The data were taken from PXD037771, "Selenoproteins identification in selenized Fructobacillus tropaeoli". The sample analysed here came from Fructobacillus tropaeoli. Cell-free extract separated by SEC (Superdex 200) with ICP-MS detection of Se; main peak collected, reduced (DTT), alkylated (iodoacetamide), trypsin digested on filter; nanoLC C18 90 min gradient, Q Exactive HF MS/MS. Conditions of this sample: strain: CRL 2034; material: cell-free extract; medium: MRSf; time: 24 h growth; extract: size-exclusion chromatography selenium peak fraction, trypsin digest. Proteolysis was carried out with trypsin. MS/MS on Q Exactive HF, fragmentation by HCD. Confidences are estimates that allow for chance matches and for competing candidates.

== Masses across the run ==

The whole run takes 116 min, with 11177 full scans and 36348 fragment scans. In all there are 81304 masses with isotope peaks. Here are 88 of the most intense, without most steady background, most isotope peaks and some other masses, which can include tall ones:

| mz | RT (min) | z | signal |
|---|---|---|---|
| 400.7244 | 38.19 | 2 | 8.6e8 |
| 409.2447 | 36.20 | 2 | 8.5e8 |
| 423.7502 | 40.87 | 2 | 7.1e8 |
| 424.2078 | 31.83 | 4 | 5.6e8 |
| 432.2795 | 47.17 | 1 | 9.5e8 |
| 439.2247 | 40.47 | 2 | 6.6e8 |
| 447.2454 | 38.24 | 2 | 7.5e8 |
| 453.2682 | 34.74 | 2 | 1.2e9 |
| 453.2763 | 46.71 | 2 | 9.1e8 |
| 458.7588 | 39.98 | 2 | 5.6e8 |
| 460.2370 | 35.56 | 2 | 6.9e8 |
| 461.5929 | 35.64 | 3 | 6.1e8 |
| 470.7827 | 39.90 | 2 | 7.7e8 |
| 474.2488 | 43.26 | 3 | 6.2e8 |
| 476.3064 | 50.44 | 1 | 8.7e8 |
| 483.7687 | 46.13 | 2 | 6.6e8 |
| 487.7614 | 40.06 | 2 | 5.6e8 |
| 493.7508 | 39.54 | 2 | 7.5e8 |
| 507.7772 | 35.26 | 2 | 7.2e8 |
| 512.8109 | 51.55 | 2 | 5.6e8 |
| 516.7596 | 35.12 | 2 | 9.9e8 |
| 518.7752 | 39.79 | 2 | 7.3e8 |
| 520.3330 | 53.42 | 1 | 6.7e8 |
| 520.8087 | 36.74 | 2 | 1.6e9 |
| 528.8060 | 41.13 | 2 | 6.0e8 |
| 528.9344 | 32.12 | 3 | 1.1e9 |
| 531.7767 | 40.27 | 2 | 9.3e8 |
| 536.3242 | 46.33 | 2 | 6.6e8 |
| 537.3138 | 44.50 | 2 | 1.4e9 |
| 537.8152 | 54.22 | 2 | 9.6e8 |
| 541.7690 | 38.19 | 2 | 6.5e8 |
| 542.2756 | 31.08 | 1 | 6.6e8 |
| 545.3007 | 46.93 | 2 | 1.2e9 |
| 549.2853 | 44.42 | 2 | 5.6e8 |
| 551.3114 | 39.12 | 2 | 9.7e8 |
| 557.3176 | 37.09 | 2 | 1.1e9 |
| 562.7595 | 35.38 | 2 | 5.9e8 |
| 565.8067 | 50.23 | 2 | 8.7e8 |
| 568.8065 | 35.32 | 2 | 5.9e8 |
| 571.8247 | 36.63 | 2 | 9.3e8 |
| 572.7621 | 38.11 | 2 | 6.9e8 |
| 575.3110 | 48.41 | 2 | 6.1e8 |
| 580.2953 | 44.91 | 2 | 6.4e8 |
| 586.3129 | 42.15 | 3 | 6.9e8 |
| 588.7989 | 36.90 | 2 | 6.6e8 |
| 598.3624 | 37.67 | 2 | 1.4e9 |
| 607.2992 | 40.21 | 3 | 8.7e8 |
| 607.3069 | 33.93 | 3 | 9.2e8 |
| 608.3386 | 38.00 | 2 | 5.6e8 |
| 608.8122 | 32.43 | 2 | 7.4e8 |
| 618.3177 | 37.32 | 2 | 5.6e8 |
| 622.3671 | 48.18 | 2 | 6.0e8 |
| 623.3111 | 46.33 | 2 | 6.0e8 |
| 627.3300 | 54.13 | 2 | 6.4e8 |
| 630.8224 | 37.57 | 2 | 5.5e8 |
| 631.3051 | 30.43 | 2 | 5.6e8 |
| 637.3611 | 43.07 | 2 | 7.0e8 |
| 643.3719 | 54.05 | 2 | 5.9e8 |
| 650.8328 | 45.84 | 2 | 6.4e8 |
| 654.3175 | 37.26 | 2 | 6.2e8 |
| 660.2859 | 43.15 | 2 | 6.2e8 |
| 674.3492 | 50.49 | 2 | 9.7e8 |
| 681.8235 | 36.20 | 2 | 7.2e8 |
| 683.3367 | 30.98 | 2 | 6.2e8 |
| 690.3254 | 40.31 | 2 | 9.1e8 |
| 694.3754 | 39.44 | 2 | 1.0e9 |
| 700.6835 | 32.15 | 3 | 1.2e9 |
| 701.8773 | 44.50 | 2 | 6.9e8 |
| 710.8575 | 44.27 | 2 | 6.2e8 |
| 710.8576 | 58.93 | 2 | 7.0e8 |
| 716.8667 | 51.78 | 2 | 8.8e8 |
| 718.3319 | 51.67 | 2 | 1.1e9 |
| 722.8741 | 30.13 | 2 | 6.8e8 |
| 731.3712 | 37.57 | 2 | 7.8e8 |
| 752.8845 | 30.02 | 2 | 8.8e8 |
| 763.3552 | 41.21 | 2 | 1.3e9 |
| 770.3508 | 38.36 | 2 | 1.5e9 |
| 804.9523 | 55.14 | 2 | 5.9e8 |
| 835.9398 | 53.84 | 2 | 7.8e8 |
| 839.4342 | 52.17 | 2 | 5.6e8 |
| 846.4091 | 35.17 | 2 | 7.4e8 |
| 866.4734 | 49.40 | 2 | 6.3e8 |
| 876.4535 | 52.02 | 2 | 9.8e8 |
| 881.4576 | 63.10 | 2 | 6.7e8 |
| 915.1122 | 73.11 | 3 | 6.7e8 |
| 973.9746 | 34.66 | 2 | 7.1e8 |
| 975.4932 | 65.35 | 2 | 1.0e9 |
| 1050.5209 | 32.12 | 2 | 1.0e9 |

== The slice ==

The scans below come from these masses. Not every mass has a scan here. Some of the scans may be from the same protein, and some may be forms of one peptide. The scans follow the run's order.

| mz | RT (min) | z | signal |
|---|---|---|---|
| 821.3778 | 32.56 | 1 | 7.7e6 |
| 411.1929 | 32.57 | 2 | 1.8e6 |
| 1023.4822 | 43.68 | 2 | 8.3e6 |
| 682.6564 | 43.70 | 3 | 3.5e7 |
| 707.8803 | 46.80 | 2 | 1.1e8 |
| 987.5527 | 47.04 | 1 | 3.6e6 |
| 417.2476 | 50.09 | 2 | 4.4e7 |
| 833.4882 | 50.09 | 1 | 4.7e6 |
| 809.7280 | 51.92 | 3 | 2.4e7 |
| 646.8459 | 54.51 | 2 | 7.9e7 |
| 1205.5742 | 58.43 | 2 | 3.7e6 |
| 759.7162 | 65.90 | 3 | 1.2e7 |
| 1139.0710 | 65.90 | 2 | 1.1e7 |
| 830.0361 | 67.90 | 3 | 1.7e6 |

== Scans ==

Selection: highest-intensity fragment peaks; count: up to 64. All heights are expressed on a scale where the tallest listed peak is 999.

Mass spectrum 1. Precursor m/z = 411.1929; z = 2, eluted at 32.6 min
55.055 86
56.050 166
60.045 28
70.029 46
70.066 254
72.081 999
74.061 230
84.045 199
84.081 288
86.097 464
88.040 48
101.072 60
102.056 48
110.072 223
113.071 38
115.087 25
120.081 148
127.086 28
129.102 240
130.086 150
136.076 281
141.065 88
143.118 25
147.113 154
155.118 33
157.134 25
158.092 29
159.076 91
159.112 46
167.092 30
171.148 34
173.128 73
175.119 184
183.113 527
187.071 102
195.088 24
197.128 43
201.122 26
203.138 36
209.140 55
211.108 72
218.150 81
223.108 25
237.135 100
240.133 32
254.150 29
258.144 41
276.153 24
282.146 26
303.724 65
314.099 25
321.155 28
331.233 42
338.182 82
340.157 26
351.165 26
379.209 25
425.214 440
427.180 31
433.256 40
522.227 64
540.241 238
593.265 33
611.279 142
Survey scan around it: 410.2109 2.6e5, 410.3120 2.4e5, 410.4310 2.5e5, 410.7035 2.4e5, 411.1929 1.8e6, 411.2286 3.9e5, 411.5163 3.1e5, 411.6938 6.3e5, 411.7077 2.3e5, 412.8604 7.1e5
Top hit: (-17.03)-QVADSYR
Match probability: 99%
Source protein: Isoleucine--tRNA ligase (ileS, A0A3F3H804)
Assigned peaks:
- 60.045: imm S
- 72.081: imm V
- 84.045: a1
- 88.040: imm D
- 101.072: imm Q
- 136.076: imm Y
- 158.092: y1-NH3
- 159.076: int AD-CO
- 175.119: y1
- 183.113: a2
- 187.071: int AD
- 211.108: b2
- 254.150: a3
- 282.146: b3
- 321.155: y2-NH3
- 338.182: y2
- 425.214: y3
- 522.227: y4-H2O
- 540.241: y4
- 593.265: y5-H2O
- 611.279: y5

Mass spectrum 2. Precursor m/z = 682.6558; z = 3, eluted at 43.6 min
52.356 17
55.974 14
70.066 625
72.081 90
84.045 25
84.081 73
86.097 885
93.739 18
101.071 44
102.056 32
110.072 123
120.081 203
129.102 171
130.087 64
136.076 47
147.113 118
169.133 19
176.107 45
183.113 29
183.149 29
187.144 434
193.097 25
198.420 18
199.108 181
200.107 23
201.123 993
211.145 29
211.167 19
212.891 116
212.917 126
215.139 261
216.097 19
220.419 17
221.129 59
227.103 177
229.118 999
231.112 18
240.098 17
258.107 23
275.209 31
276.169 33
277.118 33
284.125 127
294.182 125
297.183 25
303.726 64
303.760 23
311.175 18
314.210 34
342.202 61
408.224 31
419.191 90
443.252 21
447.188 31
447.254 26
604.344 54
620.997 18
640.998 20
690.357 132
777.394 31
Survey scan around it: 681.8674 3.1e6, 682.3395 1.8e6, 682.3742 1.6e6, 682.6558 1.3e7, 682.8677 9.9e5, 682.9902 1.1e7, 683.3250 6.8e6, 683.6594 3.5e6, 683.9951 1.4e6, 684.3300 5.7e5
Top hit: DLLPEGYTNEHSPNGQFK
Match probability: 90%
Source protein: Isoleucine--tRNA ligase (ileS, A0A3F3H804)
Assigned peaks:
- 70.066: imm P
- 84.045: imm E-H2O
- 84.081: imm K-NH3
- 86.097: imm L/I
- 101.071: imm Q
- 102.056: imm E
- 110.072: imm H
- 120.081: imm F
- 129.102: y1-H2O
- 130.087: y1-NH3
- 136.076: imm Y
- 147.113: y1
- 183.149: int LP-CO
- 199.108: int PE-CO
- 201.123: a2
- 211.145: int LP
- 216.097: int TN
- 227.103: int PE
- 229.118: b2
- 276.169: y2-H2O
- 284.125: int PEG
- 294.182: y2
- 314.210: a3
- 342.202: b3
- 447.188: int PEGY
- 690.357: y6
- 777.394: y7

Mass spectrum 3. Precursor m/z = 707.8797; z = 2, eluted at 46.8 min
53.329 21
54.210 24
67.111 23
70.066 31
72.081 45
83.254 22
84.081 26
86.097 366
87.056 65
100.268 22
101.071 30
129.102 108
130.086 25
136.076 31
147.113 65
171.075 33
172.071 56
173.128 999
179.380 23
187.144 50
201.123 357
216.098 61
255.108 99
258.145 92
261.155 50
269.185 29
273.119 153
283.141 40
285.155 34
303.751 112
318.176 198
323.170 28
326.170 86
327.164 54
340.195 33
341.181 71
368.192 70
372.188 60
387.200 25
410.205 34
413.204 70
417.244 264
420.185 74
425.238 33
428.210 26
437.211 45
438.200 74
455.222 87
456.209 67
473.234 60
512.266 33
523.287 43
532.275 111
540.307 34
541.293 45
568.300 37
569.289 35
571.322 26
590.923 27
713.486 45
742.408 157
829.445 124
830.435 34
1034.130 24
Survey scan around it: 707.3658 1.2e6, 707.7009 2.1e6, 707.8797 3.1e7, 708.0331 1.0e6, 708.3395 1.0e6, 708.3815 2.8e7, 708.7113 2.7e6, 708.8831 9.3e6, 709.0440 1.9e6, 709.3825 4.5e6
Top hit: SLGNTISPLDVGNK
Match probability: 99%
Source protein: Isoleucine--tRNA ligase (ileS, A0A3F3H804)
Assigned peaks:
- 70.066: imm P
- 72.081: imm V
- 84.081: imm K-NH3
- 86.097: imm L/I
- 87.056: imm N
- 129.102: y1-H2O
- 130.086: y1-NH3
- 147.113: y1
- 172.071: int GN
- 173.128: a2
- 201.123: b2
- 216.098: int NT
- 255.108: int GNT-H2O
- 258.145: b3
- 261.155: y2
- 273.119: int GNT
- 285.155: int LGN
- 318.176: y3
- 326.170: int PLD
- 372.188: b4
- 413.204: int SPLD
- 417.244: y4
- 425.238: int PLDV
- 455.222: b5-H2O
- 456.209: b5-NH3
- 473.234: b5
- 532.275: y5
- 569.289: b6-NH3
- 742.408: y7
- 829.445: y8

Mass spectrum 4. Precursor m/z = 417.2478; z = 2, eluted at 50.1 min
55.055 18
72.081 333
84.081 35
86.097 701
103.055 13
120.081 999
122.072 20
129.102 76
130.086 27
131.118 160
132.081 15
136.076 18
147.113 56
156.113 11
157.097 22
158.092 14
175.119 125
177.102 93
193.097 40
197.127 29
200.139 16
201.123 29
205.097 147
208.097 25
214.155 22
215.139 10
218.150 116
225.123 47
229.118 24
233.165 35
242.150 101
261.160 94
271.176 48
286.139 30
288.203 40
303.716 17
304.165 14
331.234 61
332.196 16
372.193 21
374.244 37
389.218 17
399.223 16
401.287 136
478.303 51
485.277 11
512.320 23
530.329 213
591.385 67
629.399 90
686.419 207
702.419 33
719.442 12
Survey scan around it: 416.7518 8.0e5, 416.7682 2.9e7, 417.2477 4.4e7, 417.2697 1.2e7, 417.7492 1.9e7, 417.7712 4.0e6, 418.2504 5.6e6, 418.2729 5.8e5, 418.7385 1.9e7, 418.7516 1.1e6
Top hit: FGVEILR
Match probability: 99%
Source protein: Isoleucine--tRNA ligase (ileS, A0A3F3H804)
Assigned peaks:
- 72.081: imm V
- 86.097: imm L/I
- 120.081: imm F
- 129.102: int GV-CO
- 157.097: int GV
- 158.092: y1-NH3
- 175.119: y1
- 177.102: a2
- 201.123: int VE-CO
- 205.097: b2
- 229.118: int VE
- 271.176: y2-NH3
- 286.139: int GVE
- 288.203: y2
- 304.165: b3
- 399.223: int GVEI
- 401.287: y3
- 512.320: y4-H2O
- 530.329: y4
- 629.399: y5
- 686.419: y6
Probably mixed in: LQIFLAK [z=2] - y1 147.113, y2 218.150, b2 242.150, y3 331.234, y4 478.303, y5 591.385, y6 719.442

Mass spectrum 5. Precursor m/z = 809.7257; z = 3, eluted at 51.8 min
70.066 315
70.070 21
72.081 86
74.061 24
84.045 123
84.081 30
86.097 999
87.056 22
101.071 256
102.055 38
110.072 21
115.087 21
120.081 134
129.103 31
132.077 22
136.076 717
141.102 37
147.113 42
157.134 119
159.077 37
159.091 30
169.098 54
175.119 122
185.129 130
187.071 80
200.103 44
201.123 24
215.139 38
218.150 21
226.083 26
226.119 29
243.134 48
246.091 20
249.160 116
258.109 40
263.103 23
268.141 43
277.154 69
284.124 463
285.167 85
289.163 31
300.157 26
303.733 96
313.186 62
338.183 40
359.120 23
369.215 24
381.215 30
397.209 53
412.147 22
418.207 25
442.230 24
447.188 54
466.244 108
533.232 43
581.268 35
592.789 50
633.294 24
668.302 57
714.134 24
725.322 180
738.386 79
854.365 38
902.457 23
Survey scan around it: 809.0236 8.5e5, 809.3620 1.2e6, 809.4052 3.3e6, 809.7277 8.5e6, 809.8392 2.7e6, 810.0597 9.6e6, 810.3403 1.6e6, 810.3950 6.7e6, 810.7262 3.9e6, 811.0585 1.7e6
Top hit: QRPQLDYPADLYLEGSDQYR
Match probability: 99%
Source protein: Isoleucine--tRNA ligase (ileS, A0A3F3H804)
Assigned peaks:
- 70.066: imm P
- 84.045: imm E-H2O
- 86.097: imm L/I
- 101.071: a1
- 102.055: imm E
- 136.076: imm Y
- 141.102: int PA-CO
- 159.077: int AD-CO
- 169.098: int PA
- 175.119: y1
- 187.071: int AD
- 215.139: int LE-CO
- 226.119: int PQ
- 243.134: int LE
- 249.160: int LY-CO
- 268.141: b2-NH3
- 277.154: int LY
- 284.124: int PAD
- 285.167: b2
- 300.157: int ADL
- 338.183: y2
- 397.209: int PADL
- 442.230: b7-H2O^2
- 447.188: int DYPA
- 466.244: y3
- 581.268: y4
- 592.789: b10^2
- 668.302: y5
- 725.322: y6
- 738.386: b6
- 854.365: y7

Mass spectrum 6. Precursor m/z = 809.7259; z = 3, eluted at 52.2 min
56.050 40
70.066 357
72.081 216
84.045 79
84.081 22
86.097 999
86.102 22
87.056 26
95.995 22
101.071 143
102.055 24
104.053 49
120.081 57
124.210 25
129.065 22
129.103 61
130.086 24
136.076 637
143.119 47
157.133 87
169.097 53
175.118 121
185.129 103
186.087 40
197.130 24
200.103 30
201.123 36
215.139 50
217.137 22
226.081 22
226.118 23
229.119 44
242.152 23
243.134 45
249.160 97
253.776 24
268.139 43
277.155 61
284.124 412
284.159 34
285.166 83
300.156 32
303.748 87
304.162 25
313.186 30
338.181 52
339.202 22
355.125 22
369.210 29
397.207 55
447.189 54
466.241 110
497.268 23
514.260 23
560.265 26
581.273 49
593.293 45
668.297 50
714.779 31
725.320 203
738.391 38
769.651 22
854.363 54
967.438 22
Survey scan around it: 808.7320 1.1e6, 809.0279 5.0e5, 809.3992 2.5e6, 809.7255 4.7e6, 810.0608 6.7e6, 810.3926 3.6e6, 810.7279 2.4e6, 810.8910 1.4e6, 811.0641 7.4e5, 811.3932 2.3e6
Same precursor as scan 5 and at about the same time. The peaks in common include scan 5's b6, y1, y2, y3, y4, y5, y6 and y7.
Top hit: QRPQLDYPADLYLEGSDQYR
Match probability: 99%
Source protein: Isoleucine--tRNA ligase (ileS, A0A3F3H804)
Assigned peaks:
- 70.066: imm P
- 84.045: imm E-H2O
- 86.097: imm L/I
- 101.071: a1
- 102.055: imm E
- 136.076: imm Y
- 169.097: int PA
- 175.118: y1
- 201.123: int LD-CO
- 215.139: int LE-CO
- 226.118: int PQ
- 229.119: int LD
- 242.152: int QL
- 243.134: int LE
- 249.160: int LY-CO
- 268.139: b2-NH3
- 277.155: int LY
- 284.124: int PAD
- 285.166: b2
- 300.156: int ADL
- 338.181: y2
- 339.202: int PQL
- 397.207: int PADL
- 447.189: int DYPA
- 466.241: y3
- 581.273: y4
- 668.297: y5
- 725.320: y6
- 738.391: b6
- 854.363: y7
- 967.438: y8

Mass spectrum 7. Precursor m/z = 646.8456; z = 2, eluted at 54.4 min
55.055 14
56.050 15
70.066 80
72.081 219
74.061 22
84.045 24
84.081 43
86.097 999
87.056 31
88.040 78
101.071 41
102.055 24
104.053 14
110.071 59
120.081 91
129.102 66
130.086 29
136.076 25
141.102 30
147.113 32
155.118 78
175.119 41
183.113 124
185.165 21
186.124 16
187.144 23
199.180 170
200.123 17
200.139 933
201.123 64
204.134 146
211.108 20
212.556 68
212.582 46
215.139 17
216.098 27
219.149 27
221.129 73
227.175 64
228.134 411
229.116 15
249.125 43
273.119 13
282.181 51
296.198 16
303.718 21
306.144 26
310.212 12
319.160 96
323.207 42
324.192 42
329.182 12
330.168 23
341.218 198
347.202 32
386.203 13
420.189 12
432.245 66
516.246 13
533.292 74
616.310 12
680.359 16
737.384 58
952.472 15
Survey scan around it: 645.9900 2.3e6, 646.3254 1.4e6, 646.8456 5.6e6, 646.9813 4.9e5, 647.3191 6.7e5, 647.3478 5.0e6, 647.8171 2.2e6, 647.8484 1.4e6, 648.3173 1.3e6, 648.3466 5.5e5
Top hit: NLLSQGFTLDGK
Match probability: 99%
Source protein: Isoleucine--tRNA ligase (ileS, A0A3F3H804)
Assigned peaks:
- 74.061: imm T
- 84.045: imm Q-NH3
- 84.081: imm K-NH3
- 86.097: imm L/I
- 87.056: a1
- 88.040: imm D
- 101.071: imm Q
- 120.081: imm F
- 129.102: y1-H2O
- 130.086: y1-NH3
- 147.113: y1
- 183.113: int LS-H2O
- 186.124: y2-H2O
- 187.144: int TL-CO
- 199.180: int LL-CO
- 200.139: a2
- 201.123: int LS
- 204.134: y2
- 211.108: b2-NH3
- 215.139: int TL
- 216.098: int SQ
- 221.129: int FT-CO
- 227.175: int LL
- 228.134: b2
- 229.116: int LD
- 249.125: int FT
- 273.119: int SQG
- 306.144: int GFT
- 319.160: y3
- 323.207: b3-H2O
- 324.192: b3-NH3
- 329.182: int LSQ
- 330.168: int TLD
- 341.218: b3
- 386.203: int LSQG
- 420.189: int SQGF
- 432.245: y4
- 533.292: y5
- 680.359: y6
- 737.384: y7
- 952.472: y9

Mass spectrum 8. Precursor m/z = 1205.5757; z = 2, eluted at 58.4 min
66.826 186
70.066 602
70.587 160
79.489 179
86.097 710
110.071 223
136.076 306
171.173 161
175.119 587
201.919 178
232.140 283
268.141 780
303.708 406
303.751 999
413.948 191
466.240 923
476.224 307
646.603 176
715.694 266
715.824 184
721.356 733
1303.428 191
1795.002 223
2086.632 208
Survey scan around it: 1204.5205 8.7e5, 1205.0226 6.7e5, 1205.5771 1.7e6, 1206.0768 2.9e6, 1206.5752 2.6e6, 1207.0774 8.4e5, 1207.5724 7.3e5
Against scan 5, this peptide measures about 17.02 Da lighter. Shared peaks include scan 5's y1 and y3. Moved by the same mass: that scan's b2 to 268.141, b6 to 721.356.
Top hit: (-17.03)-QRPQLDYPADLYLEGSDQYR
Match probability: 60%
Source protein: Isoleucine--tRNA ligase (ileS, A0A3F3H804), if the peptide is right
Assigned peaks:
- 70.066: imm P
- 86.097: imm L/I
- 136.076: imm Y
- 175.119: y1
- 268.141: b2
- 466.240: y3
- 476.224: b4-NH3
- 721.356: b6

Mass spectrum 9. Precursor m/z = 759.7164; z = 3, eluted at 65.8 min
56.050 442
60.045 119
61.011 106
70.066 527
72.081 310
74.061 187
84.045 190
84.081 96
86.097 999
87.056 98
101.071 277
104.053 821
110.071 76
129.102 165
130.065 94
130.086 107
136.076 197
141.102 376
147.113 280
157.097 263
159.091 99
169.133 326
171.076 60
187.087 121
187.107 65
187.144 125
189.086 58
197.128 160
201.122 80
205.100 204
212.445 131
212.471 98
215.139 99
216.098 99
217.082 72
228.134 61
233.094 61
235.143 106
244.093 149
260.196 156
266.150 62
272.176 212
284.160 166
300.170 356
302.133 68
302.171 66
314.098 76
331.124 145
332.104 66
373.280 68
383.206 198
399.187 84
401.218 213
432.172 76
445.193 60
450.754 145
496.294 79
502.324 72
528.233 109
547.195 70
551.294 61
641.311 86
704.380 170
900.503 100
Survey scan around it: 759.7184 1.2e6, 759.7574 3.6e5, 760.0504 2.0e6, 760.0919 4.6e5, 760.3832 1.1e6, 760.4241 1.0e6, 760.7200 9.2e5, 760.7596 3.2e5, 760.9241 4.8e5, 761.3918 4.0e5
Top hit: LWTISVDTSQDMPVSDEILK
Match probability: 90%
Source protein: Isoleucine--tRNA ligase (ileS, A0A3F3H804)
Assigned peaks:
- 60.045: imm S
- 70.066: imm P
- 72.081: imm V
- 74.061: y1^2
- 84.045: imm E-H2O
- 84.081: imm K-NH3
- 86.097: imm L/I
- 101.071: imm Q
- 104.053: imm M
- 129.102: y1-H2O
- 130.086: y1-NH3
- 147.113: y1
- 159.091: imm W
- 169.133: int PV-CO
- 171.076: int TS-H2O
- 187.107: int SV
- 187.144: y3^2
- 189.086: int TS
- 197.128: int PV
- 201.122: int IS
- 215.139: int TI
- 216.098: int SQ
- 217.082: int DT
- 244.093: int QD
- 260.196: y2
- 266.150: int PVS-H2O
- 272.176: a2
- 284.160: int PVS
- 300.170: b2
- 302.133: int SVD
- 302.171: int TIS
- 331.124: int SQD
- 373.280: y3
- 383.206: b3-H2O
- 399.187: int PVSD
- 401.218: b3
- 432.172: int DTSQ
- 445.193: int SDEI
- 450.754: y8^2
- 496.294: b4-H2O
- 502.324: y4
- 528.233: int PVSDE
- 641.311: int PVSDEI
- 704.380: y6
- 900.503: y8

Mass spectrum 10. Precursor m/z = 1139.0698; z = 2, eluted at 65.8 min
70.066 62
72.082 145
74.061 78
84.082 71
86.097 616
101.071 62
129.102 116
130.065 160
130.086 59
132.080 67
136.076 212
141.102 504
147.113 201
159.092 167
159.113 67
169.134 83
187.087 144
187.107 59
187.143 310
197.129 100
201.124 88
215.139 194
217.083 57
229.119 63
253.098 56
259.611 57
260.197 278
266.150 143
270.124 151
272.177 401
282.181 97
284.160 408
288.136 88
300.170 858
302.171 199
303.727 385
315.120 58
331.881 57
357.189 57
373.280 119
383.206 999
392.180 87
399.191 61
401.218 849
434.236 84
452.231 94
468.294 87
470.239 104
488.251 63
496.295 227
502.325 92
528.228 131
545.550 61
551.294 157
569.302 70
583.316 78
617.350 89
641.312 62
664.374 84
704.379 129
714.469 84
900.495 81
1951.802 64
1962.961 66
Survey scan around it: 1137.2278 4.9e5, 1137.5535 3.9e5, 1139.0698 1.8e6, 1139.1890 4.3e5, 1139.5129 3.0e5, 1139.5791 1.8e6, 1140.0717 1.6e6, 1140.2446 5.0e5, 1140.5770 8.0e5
Same neutral mass as scan 9, at another charge and at about the same time. Shared peaks include scan 9's b2, b3, y1, y2, y3, y4, y6 and y8.
Top hit: LWTISVDTSQDMPVSDEILK
Match probability: 90%
Source protein: Isoleucine--tRNA ligase (ileS, A0A3F3H804)
Assigned peaks:
- 70.066: imm P
- 72.082: imm V
- 74.061: imm T
- 84.082: imm K-NH3
- 86.097: imm L/I
- 101.071: imm Q
- 129.102: y1-H2O
- 130.086: y1-NH3
- 147.113: y1
- 159.092: imm W
- 159.113: int SV-CO
- 169.134: int PV-CO
- 187.107: int SV
- 187.143: int TI-CO
- 197.129: int PV
- 201.124: int IS
- 215.139: int TI
- 217.083: int DT
- 260.197: y2
- 266.150: int PVS-H2O
- 270.124: int WT-H2O
- 272.177: a2
- 284.160: int PVS
- 288.136: int WT
- 300.170: b2
- 302.171: int TIS
- 373.280: y3
- 383.206: b3-H2O
- 401.218: b3
- 488.251: int WTIS
- 496.295: b4-H2O
- 502.325: y4
- 528.228: int PVSDE
- 583.316: b5-H2O
- 617.350: y5
- 641.312: int PVSDEI
- 704.379: y6
- 900.495: y8

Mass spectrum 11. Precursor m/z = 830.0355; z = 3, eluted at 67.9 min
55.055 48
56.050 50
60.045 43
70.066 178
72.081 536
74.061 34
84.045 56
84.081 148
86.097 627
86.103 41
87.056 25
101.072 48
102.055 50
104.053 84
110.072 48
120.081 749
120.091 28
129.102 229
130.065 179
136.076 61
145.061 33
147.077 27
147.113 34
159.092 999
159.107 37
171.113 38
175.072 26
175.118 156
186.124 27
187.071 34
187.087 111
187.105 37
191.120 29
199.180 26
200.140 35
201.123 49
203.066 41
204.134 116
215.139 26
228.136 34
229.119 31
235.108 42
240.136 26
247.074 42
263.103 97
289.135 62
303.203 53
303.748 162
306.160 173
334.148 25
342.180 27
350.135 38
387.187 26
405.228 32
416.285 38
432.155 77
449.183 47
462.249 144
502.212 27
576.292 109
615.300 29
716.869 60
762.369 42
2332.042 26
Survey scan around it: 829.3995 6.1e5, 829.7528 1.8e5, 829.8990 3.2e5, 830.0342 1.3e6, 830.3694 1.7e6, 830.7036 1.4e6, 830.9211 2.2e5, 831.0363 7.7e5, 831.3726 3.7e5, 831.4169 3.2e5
Top hit: KEEDIMDVWFDSGSSWNGVMR
Match probability: 90%
Source protein: Isoleucine--tRNA ligase (ileS, A0A3F3H804)
Assigned peaks:
- 60.045: imm S
- 72.081: imm V
- 84.045: imm E-H2O
- 84.081: imm K-NH3
- 86.097: imm L/I
- 87.056: imm N
- 102.055: imm E
- 104.053: imm M
- 120.081: imm F
- 145.061: int SG
- 147.077: int SS-CO
- 159.092: imm W
- 175.072: int SS
- 175.118: y1
- 201.123: int DI-CO
- 203.066: int DS
- 229.119: int DI
- 235.108: int FD-CO
- 240.136: b2-H2O
- 247.074: int MD
- 263.103: int FD
- 289.135: y2-NH3
- 306.160: y2
- 350.135: int FDS
- 387.187: b3
- 405.228: y3
- 449.183: int WFD
- 462.249: y4
- 502.212: b4
- 576.292: y5
- 615.300: b5
- 762.369: y6

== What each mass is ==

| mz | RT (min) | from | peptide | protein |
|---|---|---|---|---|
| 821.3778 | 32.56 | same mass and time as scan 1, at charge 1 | (-17.03)-QVADSYR | ileS |
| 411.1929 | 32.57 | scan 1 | (-17.03)-QVADSYR | ileS |
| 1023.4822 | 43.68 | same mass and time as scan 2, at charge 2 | DLLPEGYTNEHSPNGQFK | ileS |
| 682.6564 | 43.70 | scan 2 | DLLPEGYTNEHSPNGQFK | ileS |
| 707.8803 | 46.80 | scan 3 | SLGNTISPLDVGNK | ileS |
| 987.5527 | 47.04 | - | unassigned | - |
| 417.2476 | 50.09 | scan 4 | FGVEILR | ileS |
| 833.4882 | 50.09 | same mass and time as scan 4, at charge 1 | FGVEILR | ileS |
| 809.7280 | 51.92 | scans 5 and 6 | QRPQLDYPADLYLEGSDQYR | ileS |
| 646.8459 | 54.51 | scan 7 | NLLSQGFTLDGK | ileS |
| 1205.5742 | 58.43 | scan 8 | (-17.03)-QRPQLDYPADLYLEGSDQYR (uncertain) | ileS, if the peptide is right |
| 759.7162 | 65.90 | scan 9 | LWTISVDTSQDMPVSDEILK | ileS |
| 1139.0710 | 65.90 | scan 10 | LWTISVDTSQDMPVSDEILK | ileS |
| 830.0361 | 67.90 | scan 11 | KEEDIMDVWFDSGSSWNGVMR | ileS |

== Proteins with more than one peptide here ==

- Scans 1, 2, 3, 4, 5, 6, 7, 9, 10 and 11: 8 peptides of Isoleucine--tRNA ligase (ileS, A0A3F3H804). These scans cover residues 504-562, 583-594 and 601-648 of its 932 residues. Scan 8 may belong here too.